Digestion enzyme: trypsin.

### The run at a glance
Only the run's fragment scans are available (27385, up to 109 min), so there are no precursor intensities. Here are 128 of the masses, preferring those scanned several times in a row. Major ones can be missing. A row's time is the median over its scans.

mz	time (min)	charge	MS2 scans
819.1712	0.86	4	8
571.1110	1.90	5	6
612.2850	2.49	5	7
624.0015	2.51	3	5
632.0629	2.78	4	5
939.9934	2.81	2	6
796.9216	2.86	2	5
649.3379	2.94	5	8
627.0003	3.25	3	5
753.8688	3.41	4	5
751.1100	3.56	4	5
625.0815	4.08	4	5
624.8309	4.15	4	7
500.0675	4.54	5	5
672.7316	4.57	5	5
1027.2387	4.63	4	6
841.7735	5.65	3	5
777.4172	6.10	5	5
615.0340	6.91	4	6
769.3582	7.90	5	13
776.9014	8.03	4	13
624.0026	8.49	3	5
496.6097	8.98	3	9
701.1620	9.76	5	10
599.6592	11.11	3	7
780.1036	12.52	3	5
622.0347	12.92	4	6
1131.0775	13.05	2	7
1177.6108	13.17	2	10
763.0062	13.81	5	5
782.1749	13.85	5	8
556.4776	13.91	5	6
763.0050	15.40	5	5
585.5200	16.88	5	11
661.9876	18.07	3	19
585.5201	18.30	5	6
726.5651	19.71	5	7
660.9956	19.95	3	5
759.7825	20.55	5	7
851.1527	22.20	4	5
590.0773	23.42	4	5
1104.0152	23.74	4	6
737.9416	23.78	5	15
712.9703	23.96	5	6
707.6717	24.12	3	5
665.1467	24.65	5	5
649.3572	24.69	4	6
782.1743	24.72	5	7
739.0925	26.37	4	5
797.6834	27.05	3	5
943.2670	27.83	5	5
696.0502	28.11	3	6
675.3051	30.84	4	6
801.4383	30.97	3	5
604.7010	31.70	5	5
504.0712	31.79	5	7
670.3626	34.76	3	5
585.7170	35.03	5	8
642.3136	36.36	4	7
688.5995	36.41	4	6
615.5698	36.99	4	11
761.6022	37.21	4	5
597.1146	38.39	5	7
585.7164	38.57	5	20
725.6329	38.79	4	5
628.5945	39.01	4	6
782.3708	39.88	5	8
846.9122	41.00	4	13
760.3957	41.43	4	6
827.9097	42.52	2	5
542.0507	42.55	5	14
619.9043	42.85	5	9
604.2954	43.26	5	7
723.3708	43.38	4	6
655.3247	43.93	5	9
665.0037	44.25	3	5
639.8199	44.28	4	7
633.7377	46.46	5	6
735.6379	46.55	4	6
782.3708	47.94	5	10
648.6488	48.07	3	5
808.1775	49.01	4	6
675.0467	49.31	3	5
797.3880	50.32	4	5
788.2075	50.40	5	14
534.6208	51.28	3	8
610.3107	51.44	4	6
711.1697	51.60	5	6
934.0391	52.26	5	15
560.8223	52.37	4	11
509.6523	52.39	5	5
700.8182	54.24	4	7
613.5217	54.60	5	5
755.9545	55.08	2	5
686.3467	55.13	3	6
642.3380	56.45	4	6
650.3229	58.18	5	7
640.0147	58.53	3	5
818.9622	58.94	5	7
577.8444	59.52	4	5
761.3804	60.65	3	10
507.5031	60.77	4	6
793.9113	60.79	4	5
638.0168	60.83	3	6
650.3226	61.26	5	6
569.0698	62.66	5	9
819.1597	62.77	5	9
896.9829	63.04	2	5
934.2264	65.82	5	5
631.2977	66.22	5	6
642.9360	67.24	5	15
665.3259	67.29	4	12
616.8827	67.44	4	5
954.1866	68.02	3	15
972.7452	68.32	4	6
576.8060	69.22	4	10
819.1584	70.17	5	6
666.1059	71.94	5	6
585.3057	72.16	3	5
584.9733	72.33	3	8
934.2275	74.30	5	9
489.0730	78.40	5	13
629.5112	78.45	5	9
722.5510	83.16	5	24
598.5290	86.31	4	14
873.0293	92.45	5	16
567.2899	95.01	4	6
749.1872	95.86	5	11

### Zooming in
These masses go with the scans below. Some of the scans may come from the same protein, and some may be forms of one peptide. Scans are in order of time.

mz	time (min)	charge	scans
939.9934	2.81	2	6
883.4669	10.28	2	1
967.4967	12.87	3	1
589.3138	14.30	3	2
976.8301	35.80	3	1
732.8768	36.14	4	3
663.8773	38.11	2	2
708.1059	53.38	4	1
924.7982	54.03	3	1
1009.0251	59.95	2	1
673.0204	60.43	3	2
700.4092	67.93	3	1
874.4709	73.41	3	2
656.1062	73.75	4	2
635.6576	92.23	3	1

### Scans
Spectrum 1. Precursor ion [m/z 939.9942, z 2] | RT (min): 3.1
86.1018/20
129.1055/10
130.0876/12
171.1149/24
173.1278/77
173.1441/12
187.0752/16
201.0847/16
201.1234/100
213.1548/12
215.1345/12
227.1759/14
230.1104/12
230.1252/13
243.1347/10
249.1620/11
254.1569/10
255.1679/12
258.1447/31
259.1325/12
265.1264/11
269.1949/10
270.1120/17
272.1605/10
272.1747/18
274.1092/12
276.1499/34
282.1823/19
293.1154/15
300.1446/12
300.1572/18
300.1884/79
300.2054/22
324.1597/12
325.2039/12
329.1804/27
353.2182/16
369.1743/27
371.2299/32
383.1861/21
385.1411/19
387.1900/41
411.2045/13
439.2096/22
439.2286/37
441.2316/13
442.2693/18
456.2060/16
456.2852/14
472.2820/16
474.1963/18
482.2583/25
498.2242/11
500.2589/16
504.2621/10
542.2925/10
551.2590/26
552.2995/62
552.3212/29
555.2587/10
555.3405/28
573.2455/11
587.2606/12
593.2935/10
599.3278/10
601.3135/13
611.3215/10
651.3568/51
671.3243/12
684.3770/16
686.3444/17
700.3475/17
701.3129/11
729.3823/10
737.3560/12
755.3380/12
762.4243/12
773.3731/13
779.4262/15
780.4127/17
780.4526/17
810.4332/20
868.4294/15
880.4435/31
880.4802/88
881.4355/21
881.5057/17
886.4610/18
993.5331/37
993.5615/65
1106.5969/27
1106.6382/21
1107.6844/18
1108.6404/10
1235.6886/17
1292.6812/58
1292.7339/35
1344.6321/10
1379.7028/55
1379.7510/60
Suggested sequence: SIVAESGELITQVLYEK
Assignment confidence: firm
Peak labels: 130.09 = y1-NH3 | 173.13 = a2 | 201.12 = b2 | 258.14 = y2-H2O | 259.13 = y2-NH3 | 276.15 = y2 | 282.18 = b3-H2O | 300.16 = int. VAE | 300.19 = b3 | 329.18 = int. TQV | 353.22 = b4-H2O | 371.23 = b4 | 387.19 = int. VAES | 442.27 = int. ITQV | 456.29 = int. LITQ | 482.26 = b5-H2O | 552.30 = y4 | 773.37 = b8 | 779.43 = y6 | 868.43 = b9-H2O | 880.48 = y7 | 886.46 = b9 | 993.56 = y8 | 1106.64 = y9 | 1235.69 = y10 | 1292.73 = y11 | 1379.75 = y12

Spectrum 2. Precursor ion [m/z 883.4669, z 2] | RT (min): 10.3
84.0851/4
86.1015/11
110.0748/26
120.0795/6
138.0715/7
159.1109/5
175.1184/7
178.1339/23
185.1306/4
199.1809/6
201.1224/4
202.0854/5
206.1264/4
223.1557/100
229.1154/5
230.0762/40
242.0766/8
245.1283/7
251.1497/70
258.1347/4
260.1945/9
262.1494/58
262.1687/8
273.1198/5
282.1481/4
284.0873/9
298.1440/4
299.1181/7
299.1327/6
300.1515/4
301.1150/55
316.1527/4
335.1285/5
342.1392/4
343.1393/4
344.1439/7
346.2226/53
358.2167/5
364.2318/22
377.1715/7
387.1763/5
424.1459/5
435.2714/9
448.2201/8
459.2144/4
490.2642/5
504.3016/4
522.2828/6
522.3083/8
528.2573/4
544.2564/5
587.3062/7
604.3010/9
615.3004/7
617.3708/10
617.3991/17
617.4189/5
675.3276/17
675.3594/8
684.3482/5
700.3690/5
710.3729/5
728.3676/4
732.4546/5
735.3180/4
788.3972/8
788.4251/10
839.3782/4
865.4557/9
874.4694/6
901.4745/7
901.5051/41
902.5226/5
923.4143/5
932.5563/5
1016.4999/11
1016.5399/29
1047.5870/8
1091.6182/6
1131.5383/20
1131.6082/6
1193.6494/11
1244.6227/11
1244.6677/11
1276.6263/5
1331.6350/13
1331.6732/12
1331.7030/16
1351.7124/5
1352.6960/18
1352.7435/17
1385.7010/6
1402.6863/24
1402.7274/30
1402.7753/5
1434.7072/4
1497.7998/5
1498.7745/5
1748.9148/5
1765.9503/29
Suggested sequence: HILASIDDLIANLDSR
Assignment confidence: firm
Peak labels: 175.12 = y1 | 201.12 = int. SI | 223.16 = a2 | 245.13 = y2-NH3 | 251.15 = b2 | 262.15 = y2 | 316.15 = int. SID | 344.14 = int. IDD | 346.22 = b3-H2O | 364.23 = b3 | 377.17 = y3 | 435.27 = b4 | 490.26 = y4 | 504.30 = b5-H2O | 522.31 = b5 | 604.30 = y5 | 617.37 = b6-H2O | 788.43 = y7 | 865.46 = b8 | 874.47 = precursor-H2O^2 | 901.51 = y8 | 1016.54 = y9 | 1091.62 = b10 | 1244.67 = y11 | 1331.67 = y12 | 1385.70 = y13-NH3 | 1402.73 = y13 | 1497.80 = y14-H2O | 1498.77 = y14-NH3 | 1765.95 = precursor

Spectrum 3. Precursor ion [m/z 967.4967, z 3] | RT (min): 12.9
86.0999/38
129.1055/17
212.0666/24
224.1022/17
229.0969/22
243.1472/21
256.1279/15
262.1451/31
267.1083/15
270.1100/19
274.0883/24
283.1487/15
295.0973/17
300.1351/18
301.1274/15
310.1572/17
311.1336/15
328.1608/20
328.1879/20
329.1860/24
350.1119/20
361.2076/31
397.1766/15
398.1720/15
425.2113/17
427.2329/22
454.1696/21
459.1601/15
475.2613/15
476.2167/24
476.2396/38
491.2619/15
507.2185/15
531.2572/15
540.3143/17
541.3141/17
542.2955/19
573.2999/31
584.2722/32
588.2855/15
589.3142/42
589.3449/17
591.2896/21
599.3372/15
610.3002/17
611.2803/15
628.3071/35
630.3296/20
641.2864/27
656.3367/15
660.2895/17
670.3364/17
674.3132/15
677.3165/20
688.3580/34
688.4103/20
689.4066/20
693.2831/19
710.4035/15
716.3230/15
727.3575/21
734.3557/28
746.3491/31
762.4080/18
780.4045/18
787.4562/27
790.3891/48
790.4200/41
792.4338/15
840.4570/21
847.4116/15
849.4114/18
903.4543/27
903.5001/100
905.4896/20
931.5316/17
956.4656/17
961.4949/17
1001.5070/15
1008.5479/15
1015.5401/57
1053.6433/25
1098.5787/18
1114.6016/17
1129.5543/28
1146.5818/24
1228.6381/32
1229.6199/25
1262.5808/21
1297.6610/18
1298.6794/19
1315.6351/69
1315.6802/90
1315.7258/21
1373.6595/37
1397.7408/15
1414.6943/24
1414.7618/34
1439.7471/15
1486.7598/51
Suggested sequence: KAQFDSLIGNANNLVSNVNNVVLDVDK
Assignment confidence: firm
Peak labels: 328.16 = int. NVN | 328.19 = int. VLD | 361.21 = y3 | 475.26 = b4 | 476.24 = y4 | 573.30 = b11^2 | 589.31 = y5 | 630.33 = b12^2 | 660.29 = b6-NH3 | 677.32 = b6 | 762.41 = a7 | 787.46 = y7 | 790.42 = b7 | 903.50 = b8 | 961.49 = precursor-H2O^3 | 1015.54 = y9 | 1114.60 = y10 | 1228.64 = y11 | 1297.66 = y12-H2O | 1298.68 = y12-NH3 | 1315.68 = y12 | 1373.66 = b13 | 1397.74 = y13-NH3 | 1414.76 = y13 | 1486.76 = b14

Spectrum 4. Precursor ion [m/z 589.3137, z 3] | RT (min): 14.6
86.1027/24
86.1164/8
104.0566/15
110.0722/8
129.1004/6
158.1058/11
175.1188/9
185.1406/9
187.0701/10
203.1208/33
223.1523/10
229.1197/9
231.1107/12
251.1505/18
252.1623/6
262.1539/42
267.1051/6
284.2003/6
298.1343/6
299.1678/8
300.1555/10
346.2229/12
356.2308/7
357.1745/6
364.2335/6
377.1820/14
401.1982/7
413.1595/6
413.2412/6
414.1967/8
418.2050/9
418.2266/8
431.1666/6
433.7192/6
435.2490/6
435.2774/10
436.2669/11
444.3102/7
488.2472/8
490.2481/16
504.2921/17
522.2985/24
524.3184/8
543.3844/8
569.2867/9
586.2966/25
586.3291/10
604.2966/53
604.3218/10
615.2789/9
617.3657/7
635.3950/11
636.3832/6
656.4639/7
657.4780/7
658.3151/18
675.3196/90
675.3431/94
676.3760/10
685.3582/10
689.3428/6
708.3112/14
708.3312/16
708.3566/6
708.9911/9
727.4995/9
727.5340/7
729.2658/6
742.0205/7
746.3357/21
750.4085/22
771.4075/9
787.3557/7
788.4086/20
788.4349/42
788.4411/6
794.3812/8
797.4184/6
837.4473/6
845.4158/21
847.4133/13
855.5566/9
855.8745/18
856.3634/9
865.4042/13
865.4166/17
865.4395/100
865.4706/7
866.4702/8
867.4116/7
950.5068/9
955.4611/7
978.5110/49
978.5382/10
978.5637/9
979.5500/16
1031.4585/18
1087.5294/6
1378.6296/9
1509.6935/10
The same neutral mass as scan 2, at another charge, but 4 min later. The peaks in common include that scan's b4, b5, b8, y1, y2, y3, y5 and y7.
Suggested sequence: HILASIDDLIANLDSR
Assignment confidence: firm
Peak labels: 110.07 = imm(H) | 175.12 = y1 | 223.15 = a2 | 251.15 = b2 | 262.15 = y2 | 346.22 = b3-H2O | 364.23 = b3 | 377.18 = y3 | 413.24 = int. DLIA | 414.20 = int. ANLD | 435.28 = b4 | 504.29 = b5-H2O | 522.30 = b5 | 586.30 = y5-H2O | 604.30 = y5 | 617.37 = b6-H2O | 635.40 = b6 | 658.32 = y6-NH3 | 675.34 = y6 | 750.41 = b7 | 771.41 = y7-NH3 | 788.43 = y7 | 837.45 = a8 | 865.44 = b8 | 978.54 = b9

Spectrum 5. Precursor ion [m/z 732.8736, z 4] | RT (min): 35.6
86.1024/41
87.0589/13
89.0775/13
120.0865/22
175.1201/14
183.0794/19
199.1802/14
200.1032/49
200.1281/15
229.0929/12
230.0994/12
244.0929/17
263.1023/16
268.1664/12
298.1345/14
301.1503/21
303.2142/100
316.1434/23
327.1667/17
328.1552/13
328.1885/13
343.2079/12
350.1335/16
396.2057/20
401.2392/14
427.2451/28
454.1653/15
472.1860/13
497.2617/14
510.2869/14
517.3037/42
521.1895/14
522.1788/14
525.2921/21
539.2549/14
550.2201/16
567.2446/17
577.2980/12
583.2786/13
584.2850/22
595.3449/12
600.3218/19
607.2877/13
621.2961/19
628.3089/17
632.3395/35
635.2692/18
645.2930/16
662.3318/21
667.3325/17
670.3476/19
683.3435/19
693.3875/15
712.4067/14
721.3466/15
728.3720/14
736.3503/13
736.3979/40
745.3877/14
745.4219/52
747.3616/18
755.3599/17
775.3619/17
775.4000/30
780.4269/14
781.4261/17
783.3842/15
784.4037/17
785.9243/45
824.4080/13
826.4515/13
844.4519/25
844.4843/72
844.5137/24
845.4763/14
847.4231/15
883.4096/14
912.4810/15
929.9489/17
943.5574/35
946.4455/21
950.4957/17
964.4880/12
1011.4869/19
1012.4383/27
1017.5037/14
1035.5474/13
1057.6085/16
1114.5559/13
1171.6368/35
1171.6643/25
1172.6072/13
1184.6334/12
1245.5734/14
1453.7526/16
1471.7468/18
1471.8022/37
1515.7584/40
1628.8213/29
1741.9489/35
Suggested sequence: AQFDSLIGNANNLVSNVNNVVLDVDKR
Assignment confidence: firm
Peak labels: 175.12 = y1 | 183.08 = b2-NH3 | 200.10 = b2 | 301.15 = int. VSN | 303.21 = y2 | 328.19 = int. VLD | 350.13 = int. FDS | 517.30 = y4 | 632.34 = y5 | 645.29 = b6-NH3 | 728.37 = precursor-H2O^4 | 736.40 = y13^2 | 745.42 = y6 | 775.40 = b7 | 785.92 = y14^2 | 844.48 = y7 | 943.56 = y8 | 946.45 = b9 | 1017.50 = b10 | 1057.61 = y9 | 1171.64 = y10 | 1245.57 = b12 | 1453.75 = y13-H2O | 1471.80 = y13

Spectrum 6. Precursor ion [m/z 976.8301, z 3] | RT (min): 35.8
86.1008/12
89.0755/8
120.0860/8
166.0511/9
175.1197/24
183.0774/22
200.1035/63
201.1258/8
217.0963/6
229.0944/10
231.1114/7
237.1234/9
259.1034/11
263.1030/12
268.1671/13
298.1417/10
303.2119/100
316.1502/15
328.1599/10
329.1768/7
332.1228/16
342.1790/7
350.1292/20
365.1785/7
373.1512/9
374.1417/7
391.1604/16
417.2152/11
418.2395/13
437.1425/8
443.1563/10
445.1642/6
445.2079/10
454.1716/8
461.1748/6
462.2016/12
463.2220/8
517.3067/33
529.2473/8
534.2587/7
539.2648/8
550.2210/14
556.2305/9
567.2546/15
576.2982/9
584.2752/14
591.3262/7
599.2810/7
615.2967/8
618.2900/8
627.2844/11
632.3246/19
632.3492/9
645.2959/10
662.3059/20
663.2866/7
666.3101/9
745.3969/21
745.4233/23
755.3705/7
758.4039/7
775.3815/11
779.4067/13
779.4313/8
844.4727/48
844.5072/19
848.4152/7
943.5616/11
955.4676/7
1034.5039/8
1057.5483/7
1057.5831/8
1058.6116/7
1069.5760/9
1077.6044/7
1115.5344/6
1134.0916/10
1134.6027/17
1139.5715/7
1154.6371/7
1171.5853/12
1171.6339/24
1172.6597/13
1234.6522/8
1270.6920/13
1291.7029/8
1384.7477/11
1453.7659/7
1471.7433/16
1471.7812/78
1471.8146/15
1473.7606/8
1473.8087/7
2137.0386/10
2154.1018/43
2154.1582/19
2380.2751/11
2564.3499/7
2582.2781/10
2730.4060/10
The same neutral mass as scan 5, in a different charge state and at about the same time. Recurring here: scan 5's y2, y4, y5, y6, y7, y8, y10 and y13.
Suggested sequence: AQFDSLIGNANNLVSNVNNVVLDVDKR
Assignment confidence: firm
Peak labels: 175.12 = y1 | 183.08 = b2-NH3 | 200.10 = b2 | 263.10 = int. FD | 303.21 = y2 | 316.15 = int. DSL | 328.16 = int. NVN | 391.16 = int. QFD | 418.24 = y3 | 445.16 = b4-NH3 | 462.20 = b4 | 517.31 = y4 | 615.30 = y5-NH3 | 632.32 = y5 | 645.30 = b6-NH3 | 662.31 = b6 | 745.42 = y6 | 775.38 = b7 | 844.47 = y7 | 943.56 = y8 | 1057.58 = y9 | 1134.09 = y21^2 | 1134.60 = y21^2+i | 1154.64 = y10-NH3 | 1171.63 = y10 | 1270.69 = y11 | 1291.70 = y24^2 | 1384.75 = y12 | 1453.77 = y13-H2O | 1471.78 = y13 | 2154.10 = y20 | 2380.28 = y22 | 2564.35 = y24-H2O

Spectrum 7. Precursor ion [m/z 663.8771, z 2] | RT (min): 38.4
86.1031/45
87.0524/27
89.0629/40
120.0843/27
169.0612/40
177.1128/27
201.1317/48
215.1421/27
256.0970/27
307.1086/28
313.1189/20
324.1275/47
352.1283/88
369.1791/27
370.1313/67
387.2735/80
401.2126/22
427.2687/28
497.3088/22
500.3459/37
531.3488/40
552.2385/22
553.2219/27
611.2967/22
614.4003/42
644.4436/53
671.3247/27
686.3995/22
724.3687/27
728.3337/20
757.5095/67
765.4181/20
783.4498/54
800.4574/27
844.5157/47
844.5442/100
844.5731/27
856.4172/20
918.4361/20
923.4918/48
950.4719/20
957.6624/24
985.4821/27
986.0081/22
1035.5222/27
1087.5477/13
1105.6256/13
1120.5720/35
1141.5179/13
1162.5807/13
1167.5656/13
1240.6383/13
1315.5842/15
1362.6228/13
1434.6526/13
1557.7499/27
Suggested sequence: AN[-17.0265]SNLSILSLLAK
Assignment confidence: fair
Peak labels: 169.06 = b2 | 256.10 = b3 | 352.13 = b4-H2O | 370.13 = b4 | 531.35 = y5 | 552.24 = b6-H2O | 553.22 = b6-NH3 | 644.44 = y6 | 757.51 = y7 | 844.54 = y8

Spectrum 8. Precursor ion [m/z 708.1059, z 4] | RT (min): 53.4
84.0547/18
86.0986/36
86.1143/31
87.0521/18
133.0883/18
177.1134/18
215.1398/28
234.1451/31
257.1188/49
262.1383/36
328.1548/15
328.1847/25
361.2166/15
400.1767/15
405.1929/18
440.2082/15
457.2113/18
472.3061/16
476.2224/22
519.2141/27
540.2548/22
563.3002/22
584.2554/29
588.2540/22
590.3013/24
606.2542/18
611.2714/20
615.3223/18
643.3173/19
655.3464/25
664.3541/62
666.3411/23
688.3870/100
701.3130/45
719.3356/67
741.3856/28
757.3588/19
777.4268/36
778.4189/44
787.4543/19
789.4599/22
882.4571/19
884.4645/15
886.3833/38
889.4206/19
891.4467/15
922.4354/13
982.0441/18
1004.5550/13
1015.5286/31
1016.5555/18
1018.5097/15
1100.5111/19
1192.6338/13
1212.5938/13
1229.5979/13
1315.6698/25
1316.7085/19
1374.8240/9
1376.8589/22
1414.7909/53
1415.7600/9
Suggested sequence: [+57.0215]-AQFDSLIGNANNLVSNVNNVVLDVDK
Assignment confidence: tentative
Peak labels: 86.10 = imm(L/I) | 262.14 = y2 | 328.18 = int. VLD | 519.21 = b4 | 606.25 = b5 | 688.39 = y6 | 701.31 = b6-H2O | 719.34 = b6 | 787.45 = y7 | 884.46 = y8-NH3 | 1015.53 = y9 | 1315.67 = y12

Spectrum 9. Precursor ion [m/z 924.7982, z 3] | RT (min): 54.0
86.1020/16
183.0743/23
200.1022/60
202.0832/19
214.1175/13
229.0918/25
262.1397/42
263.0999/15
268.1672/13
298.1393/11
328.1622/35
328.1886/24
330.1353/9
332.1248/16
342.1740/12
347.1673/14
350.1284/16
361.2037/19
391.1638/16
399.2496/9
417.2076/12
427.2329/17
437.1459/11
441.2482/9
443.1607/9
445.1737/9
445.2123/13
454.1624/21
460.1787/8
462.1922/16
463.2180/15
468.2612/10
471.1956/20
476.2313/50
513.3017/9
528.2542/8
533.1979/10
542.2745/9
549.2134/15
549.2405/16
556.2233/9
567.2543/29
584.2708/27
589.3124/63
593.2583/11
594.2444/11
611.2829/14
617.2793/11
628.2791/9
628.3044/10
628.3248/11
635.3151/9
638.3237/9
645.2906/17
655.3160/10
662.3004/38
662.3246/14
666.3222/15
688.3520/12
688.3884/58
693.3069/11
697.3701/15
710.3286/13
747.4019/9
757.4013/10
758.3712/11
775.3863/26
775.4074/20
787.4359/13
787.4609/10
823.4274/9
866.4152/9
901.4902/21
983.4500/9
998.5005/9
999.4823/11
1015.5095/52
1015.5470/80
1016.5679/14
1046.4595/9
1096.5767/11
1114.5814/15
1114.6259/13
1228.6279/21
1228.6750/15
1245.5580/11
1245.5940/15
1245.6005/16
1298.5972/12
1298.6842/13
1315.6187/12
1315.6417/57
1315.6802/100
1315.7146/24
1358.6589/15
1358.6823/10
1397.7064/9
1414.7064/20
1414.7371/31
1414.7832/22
Compared with scan 3, the neutral mass is about 128.10 Da lighter. Recurring here: scan 3's y3, y4, y5, y7, y9, y10, y12 and y13. Shifted by that mass: that scan's b4 to 347.17 (b3 here), b7 to 662.32 (b6 here), b8 to 775.41 (b7 here), b14 to 1358.66 (b13 here).
Suggested sequence: AQFDSLIGNANNLVSNVNNVVLDVDK
Assignment confidence: firm
Peak labels: 183.07 = b2-NH3 | 200.10 = b2 | 202.08 = int. SN | 214.12 = int. NV | 229.09 = int. NN | 262.14 = y2 | 263.10 = int. FD | 328.16 = int. NVN | 328.19 = int. VLD | 342.17 = int. NNL | 347.17 = b3 | 361.20 = y3 | 441.25 = int. NNLV | 445.17 = b4-NH3 | 462.19 = b4 | 463.22 = int. FDSL | 476.23 = y4 | 549.24 = b5 | 589.31 = y5 | 645.29 = b6-NH3 | 662.32 = b6 | 688.39 = y6 | 747.40 = a7 | 757.40 = b7-H2O | 758.37 = b7-NH3 | 775.41 = b7 | 787.46 = y7 | 901.49 = y8 | 998.50 = y9-NH3 | 999.48 = b10-H2O | 1015.55 = y9 | 1114.63 = y10 | 1228.68 = y11 | 1245.59 = b12 | 1298.68 = y12-NH3 | 1315.68 = y12 | 1358.66 = b13 | 1397.71 = y13-NH3 | 1414.74 = y13

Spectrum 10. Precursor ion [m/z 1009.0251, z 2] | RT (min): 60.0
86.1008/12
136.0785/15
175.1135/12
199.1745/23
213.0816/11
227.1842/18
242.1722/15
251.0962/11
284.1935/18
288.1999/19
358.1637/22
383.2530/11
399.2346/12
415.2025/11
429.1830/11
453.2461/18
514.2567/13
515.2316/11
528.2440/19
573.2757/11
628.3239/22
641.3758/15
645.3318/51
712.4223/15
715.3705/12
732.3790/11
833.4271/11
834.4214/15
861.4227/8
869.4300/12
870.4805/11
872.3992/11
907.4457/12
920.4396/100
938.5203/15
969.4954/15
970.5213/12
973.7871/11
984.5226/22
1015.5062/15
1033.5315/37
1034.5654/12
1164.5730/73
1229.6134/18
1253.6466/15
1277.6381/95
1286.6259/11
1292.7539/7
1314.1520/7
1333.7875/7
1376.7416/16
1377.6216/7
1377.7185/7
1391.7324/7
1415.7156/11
Suggested sequence: ILGVEEVIMLSTSPMELR
Assignment confidence: firm
Peak labels: 284.19 = b3 | 288.20 = y2 | 399.23 = y3-H2O | 628.32 = y5-NH3 | 645.33 = y5 | 732.38 = y6 | 833.43 = y7 | 920.44 = y8 | 984.52 = b9 | 1015.51 = y9-H2O | 1033.53 = y9 | 1164.57 = y10 | 1277.64 = y11 | 1376.74 = y12

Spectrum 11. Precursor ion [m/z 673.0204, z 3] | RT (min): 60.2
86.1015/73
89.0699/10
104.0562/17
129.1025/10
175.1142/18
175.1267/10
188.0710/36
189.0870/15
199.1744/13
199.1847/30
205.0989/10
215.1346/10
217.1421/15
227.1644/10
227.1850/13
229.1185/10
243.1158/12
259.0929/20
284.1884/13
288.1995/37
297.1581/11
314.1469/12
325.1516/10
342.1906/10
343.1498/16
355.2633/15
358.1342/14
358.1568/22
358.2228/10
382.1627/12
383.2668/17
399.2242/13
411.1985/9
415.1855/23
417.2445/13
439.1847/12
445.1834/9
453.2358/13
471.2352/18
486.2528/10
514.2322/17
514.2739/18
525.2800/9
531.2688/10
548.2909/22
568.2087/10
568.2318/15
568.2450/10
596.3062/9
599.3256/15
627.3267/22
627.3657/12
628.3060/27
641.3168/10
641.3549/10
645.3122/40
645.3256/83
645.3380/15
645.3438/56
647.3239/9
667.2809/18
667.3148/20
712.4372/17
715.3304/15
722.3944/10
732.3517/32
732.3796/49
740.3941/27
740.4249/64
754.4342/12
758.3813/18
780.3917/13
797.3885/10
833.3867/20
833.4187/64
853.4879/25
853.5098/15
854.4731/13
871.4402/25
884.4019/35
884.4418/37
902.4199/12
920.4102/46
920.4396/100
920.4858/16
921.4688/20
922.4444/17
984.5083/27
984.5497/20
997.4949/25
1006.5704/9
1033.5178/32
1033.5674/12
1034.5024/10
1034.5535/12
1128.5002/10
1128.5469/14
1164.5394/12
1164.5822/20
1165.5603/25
Same neutral mass as scan 10, at another charge and at about the same time. Recurring here: scan 10's y2, y5, y6, y7, y8, y9 and y10.
Suggested sequence: ILGVEEVIMLSTSPMELR
Assignment confidence: firm
Peak labels: 104.06 = imm(M) | 199.18 = a2 | 288.20 = y2 | 383.27 = b4 | 399.22 = int. LGVE | 415.19 = int. GVEE | 417.24 = y3 | 531.27 = y4-NH3 | 548.29 = y4 | 627.33 = y5-H2O | 628.31 = y5-NH3 | 641.35 = b6 | 645.34 = y5 | 715.33 = y6-NH3 | 722.39 = b7-H2O | 732.38 = y6 | 740.42 = b7 | 833.42 = y7 | 853.51 = b8 | 920.44 = y8 | 984.55 = b9 | 1033.52 = y9 | 1164.58 = y10

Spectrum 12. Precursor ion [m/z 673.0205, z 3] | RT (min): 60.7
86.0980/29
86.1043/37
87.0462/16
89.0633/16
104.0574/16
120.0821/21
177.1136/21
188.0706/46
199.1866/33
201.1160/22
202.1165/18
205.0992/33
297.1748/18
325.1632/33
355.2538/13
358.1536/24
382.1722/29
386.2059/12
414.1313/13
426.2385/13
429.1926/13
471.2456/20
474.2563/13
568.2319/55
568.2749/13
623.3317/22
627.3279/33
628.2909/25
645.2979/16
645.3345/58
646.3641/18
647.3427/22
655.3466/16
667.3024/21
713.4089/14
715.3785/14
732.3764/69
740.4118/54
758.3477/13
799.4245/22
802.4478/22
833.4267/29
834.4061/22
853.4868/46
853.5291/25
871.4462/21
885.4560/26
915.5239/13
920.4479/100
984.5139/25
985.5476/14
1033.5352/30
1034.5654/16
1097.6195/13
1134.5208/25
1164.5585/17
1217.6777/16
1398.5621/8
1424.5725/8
Same precursor as scan 11. The peaks in common include that scan's b7, y5, y6, y7, y8, y9 and y10.
Suggested sequence: ILGVEEVIMLSTSPMELR
Assignment confidence: good
Peak labels: 86.10 = imm(L/I) | 623.33 = b6-H2O | 627.33 = y5-H2O | 645.33 = y5 | 732.38 = y6 | 740.41 = b7 | 833.43 = y7 | 853.49 = b8 | 920.45 = y8 | 1033.54 = y9 | 1097.62 = b10 | 1164.56 = y10

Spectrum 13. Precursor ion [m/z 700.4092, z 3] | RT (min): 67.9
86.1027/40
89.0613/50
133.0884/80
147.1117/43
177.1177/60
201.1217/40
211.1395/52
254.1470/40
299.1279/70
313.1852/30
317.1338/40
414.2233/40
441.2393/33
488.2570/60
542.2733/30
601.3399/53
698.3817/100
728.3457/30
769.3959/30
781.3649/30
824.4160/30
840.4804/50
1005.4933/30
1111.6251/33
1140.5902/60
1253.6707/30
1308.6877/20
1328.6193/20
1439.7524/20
Suggested sequence: no reliable match

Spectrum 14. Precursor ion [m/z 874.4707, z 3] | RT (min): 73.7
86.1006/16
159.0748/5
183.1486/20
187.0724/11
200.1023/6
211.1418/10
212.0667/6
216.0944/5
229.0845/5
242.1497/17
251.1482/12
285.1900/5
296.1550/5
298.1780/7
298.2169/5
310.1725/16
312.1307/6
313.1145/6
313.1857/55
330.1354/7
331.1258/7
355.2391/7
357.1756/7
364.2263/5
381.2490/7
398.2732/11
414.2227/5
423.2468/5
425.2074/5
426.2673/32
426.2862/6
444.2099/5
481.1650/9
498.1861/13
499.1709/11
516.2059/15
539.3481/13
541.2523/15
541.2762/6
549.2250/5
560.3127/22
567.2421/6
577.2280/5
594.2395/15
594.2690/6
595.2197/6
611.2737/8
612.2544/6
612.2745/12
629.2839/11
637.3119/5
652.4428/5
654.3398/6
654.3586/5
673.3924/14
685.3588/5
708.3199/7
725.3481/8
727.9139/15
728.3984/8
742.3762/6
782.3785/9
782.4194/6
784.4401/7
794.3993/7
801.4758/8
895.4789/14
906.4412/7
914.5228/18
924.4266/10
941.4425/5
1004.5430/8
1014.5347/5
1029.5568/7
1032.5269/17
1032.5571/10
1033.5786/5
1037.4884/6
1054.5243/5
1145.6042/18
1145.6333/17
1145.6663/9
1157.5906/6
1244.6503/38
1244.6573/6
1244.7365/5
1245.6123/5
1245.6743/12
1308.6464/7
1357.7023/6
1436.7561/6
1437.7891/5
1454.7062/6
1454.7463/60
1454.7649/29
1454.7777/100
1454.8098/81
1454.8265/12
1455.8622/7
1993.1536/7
Suggested sequence: DANNTLIQALIPISQDLQIHIYK
Assignment confidence: firm
Peak labels: 159.07 = a2 | 187.07 = b2 | 298.18 = int. PIS | 310.17 = y2 | 313.11 = int. SQD-H2O | 313.19 = int. IQA | 331.13 = int. SQD | 357.18 = int. QDL | 426.27 = int. LIQA | 444.21 = int. ISQD | 498.19 = b5-H2O | 499.17 = b5-NH3 | 516.21 = b5 | 560.31 = y4 | 611.27 = b6-H2O | 612.25 = b6-NH3 | 629.28 = b6 | 673.39 = y5 | 725.35 = b7-NH3 | 727.91 = y12^2 | 742.38 = b7 | 784.44 = y13^2 | 801.48 = y6 | 924.43 = b9-NH3 | 1029.56 = y8 | 1244.66 = y10 | 1437.79 = y12-NH3 | 1454.81 = y12 | 1993.15 = y17

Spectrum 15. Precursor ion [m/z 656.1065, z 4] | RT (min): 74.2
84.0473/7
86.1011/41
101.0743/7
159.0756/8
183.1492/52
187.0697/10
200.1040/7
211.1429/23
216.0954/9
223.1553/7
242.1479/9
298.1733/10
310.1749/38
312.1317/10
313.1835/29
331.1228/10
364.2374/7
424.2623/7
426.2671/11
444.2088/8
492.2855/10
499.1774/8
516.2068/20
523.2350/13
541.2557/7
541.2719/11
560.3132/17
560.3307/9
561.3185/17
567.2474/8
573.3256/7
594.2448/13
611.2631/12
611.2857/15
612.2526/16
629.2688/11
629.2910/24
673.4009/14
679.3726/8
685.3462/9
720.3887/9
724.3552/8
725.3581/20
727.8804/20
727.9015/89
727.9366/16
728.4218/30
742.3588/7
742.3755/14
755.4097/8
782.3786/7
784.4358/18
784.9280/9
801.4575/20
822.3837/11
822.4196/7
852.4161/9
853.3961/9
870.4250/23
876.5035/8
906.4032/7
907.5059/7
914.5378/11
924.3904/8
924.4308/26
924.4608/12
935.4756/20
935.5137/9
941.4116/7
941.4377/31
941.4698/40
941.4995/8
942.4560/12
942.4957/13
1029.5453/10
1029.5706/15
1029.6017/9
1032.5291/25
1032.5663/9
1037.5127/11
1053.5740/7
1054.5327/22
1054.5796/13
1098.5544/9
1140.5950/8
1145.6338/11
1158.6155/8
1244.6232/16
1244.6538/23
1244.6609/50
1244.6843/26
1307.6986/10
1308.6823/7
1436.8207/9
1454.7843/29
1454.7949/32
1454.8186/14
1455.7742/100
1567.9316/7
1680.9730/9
The same neutral mass as scan 14, at another charge. Recurring here: scan 14's y4, y5, y6, y8, y10, y12, y12^2 and y13^2.
Suggested sequence: DANNTLIQALIPISQDLQIHIYK
Assignment confidence: firm
Peak labels: 159.08 = a2 | 183.15 = int. IP-CO | 187.07 = b2 | 200.10 = int. QA | 211.14 = int. IP | 216.10 = int. NT | 242.15 = int. IQ | 298.17 = int. PIS | 310.17 = y2 | 313.18 = int. IQA | 331.12 = int. SQD | 426.27 = int. LIQA | 444.21 = int. ISQD | 499.18 = b5-NH3 | 516.21 = b5 | 541.26 = int. PISQD | 560.31 = y4 | 611.29 = b6-H2O | 612.25 = b6-NH3 | 629.29 = b6 | 673.40 = y5 | 679.37 = y11^2 | 724.36 = b7-H2O | 725.36 = b7-NH3 | 727.90 = y12^2 | 742.38 = b7 | 784.44 = y13^2 | 801.46 = y6 | 852.42 = b8-H2O | 853.40 = b8-NH3 | 870.43 = b8 | 876.50 = y15^2 | 914.54 = y7 | 924.43 = b9-NH3 | 941.47 = b9 | 1029.57 = y8 | 1037.51 = b10-NH3 | 1054.53 = b10 | 1140.60 = y9-NH3 | 1244.66 = y10 | 1244.68 = y22-H2O^2 | 1454.79 = y12 | 1680.97 = y14

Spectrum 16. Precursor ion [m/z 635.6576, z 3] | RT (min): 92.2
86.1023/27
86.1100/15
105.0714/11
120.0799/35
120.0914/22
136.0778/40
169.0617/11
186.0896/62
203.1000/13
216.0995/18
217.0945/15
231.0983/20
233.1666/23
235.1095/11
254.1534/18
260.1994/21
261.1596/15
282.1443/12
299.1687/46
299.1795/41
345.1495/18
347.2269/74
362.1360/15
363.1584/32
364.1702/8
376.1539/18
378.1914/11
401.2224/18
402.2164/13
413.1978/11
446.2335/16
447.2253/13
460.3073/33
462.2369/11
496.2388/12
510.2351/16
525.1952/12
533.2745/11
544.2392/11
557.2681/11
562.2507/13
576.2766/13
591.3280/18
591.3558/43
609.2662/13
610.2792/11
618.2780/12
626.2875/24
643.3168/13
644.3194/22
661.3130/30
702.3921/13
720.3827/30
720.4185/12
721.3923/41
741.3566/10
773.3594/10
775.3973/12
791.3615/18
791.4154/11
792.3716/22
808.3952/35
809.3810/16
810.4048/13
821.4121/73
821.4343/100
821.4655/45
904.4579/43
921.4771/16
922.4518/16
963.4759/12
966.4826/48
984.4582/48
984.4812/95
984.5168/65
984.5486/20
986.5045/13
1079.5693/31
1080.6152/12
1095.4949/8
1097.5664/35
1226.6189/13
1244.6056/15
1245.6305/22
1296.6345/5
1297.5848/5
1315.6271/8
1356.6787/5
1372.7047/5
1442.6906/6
Suggested sequence: ANLFSQFLYTEMLSLK
Assignment confidence: firm
Peak labels: 120.08 = imm(F) | 136.08 = imm(Y) | 169.06 = b2-NH3 | 186.09 = b2 | 203.10 = int. TE-CO | 231.10 = int. TE | 260.20 = y2 | 261.16 = int. LF | 282.14 = b3-NH3 | 299.17 = b3 | 347.23 = y3 | 362.14 = int. TEM | 402.22 = y7-H2O^2 | 446.23 = b4 | 460.31 = y4 | 510.24 = int. FSQF | 525.20 = int. YTEM | 533.27 = b5 | 591.36 = y5 | 643.32 = b6-H2O | 702.39 = y6-H2O | 720.38 = y6 | 791.36 = b7-NH3 | 808.40 = b7 | 821.43 = y7 | 904.46 = b8-NH3 | 921.48 = b8 | 966.48 = y8-H2O | 984.52 = y8 | 1079.57 = y9-H2O | 1097.57 = y9 | 1226.62 = y10-H2O | 1296.63 = b11-H2O | 1297.58 = b11-NH3 | 1372.70 = y11 | 1442.69 = y12-NH3

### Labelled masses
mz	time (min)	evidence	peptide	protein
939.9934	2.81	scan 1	SIVAESGELITQVLYEK	lysA
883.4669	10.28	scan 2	HILASIDDLIANLDSR	MCE family protein (A0A7K1P076)
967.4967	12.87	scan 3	KAQFDSLIGNANNLVSNVNNVVLDVDK	MCE family protein (A0A7K1P076)
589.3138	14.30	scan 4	HILASIDDLIANLDSR	MCE family protein (A0A7K1P076)
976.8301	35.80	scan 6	AQFDSLIGNANNLVSNVNNVVLDVDKR	MCE family protein (A0A7K1P076)
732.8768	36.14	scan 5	AQFDSLIGNANNLVSNVNNVVLDVDKR	MCE family protein (A0A7K1P076)
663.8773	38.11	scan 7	AN[-17.0265]SNLSILSLLAK (uncertain)	a variant or close relative of lysA, if the peptide is right
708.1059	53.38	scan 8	[+57.0215]-AQFDSLIGNANNLVSNVNNVVLDVDK (only a guess)	MCE family protein (A0A7K1P076), if the peptide is right
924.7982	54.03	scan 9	AQFDSLIGNANNLVSNVNNVVLDVDK	MCE family protein (A0A7K1P076)
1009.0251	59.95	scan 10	ILGVEEVIMLSTSPMELR	a variant or close relative of ureF
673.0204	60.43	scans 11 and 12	ILGVEEVIMLSTSPMELR	a variant or close relative of ureF
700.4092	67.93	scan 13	no label	-
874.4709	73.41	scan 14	DANNTLIQALIPISQDLQIHIYK	Metalloendopeptidase like protein (A0A377IRH3)
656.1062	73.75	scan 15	DANNTLIQALIPISQDLQIHIYK	Metalloendopeptidase like protein (A0A377IRH3)
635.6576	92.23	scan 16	ANLFSQFLYTEMLSLK	ureF

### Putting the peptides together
- Scans 2, 3, 4, 5, 6 and 9: 4 peptides of MCE family protein (F7218_03135, A0A7K1P076). These scans cover residues 175-218 of its 271 residues. Scan 8 may belong here too.
- Scans 10, 11, 12 and 16: 2 peptides of Urease accessory protein UreF (ureF, A0A4Y4XJA0) or of its close relatives.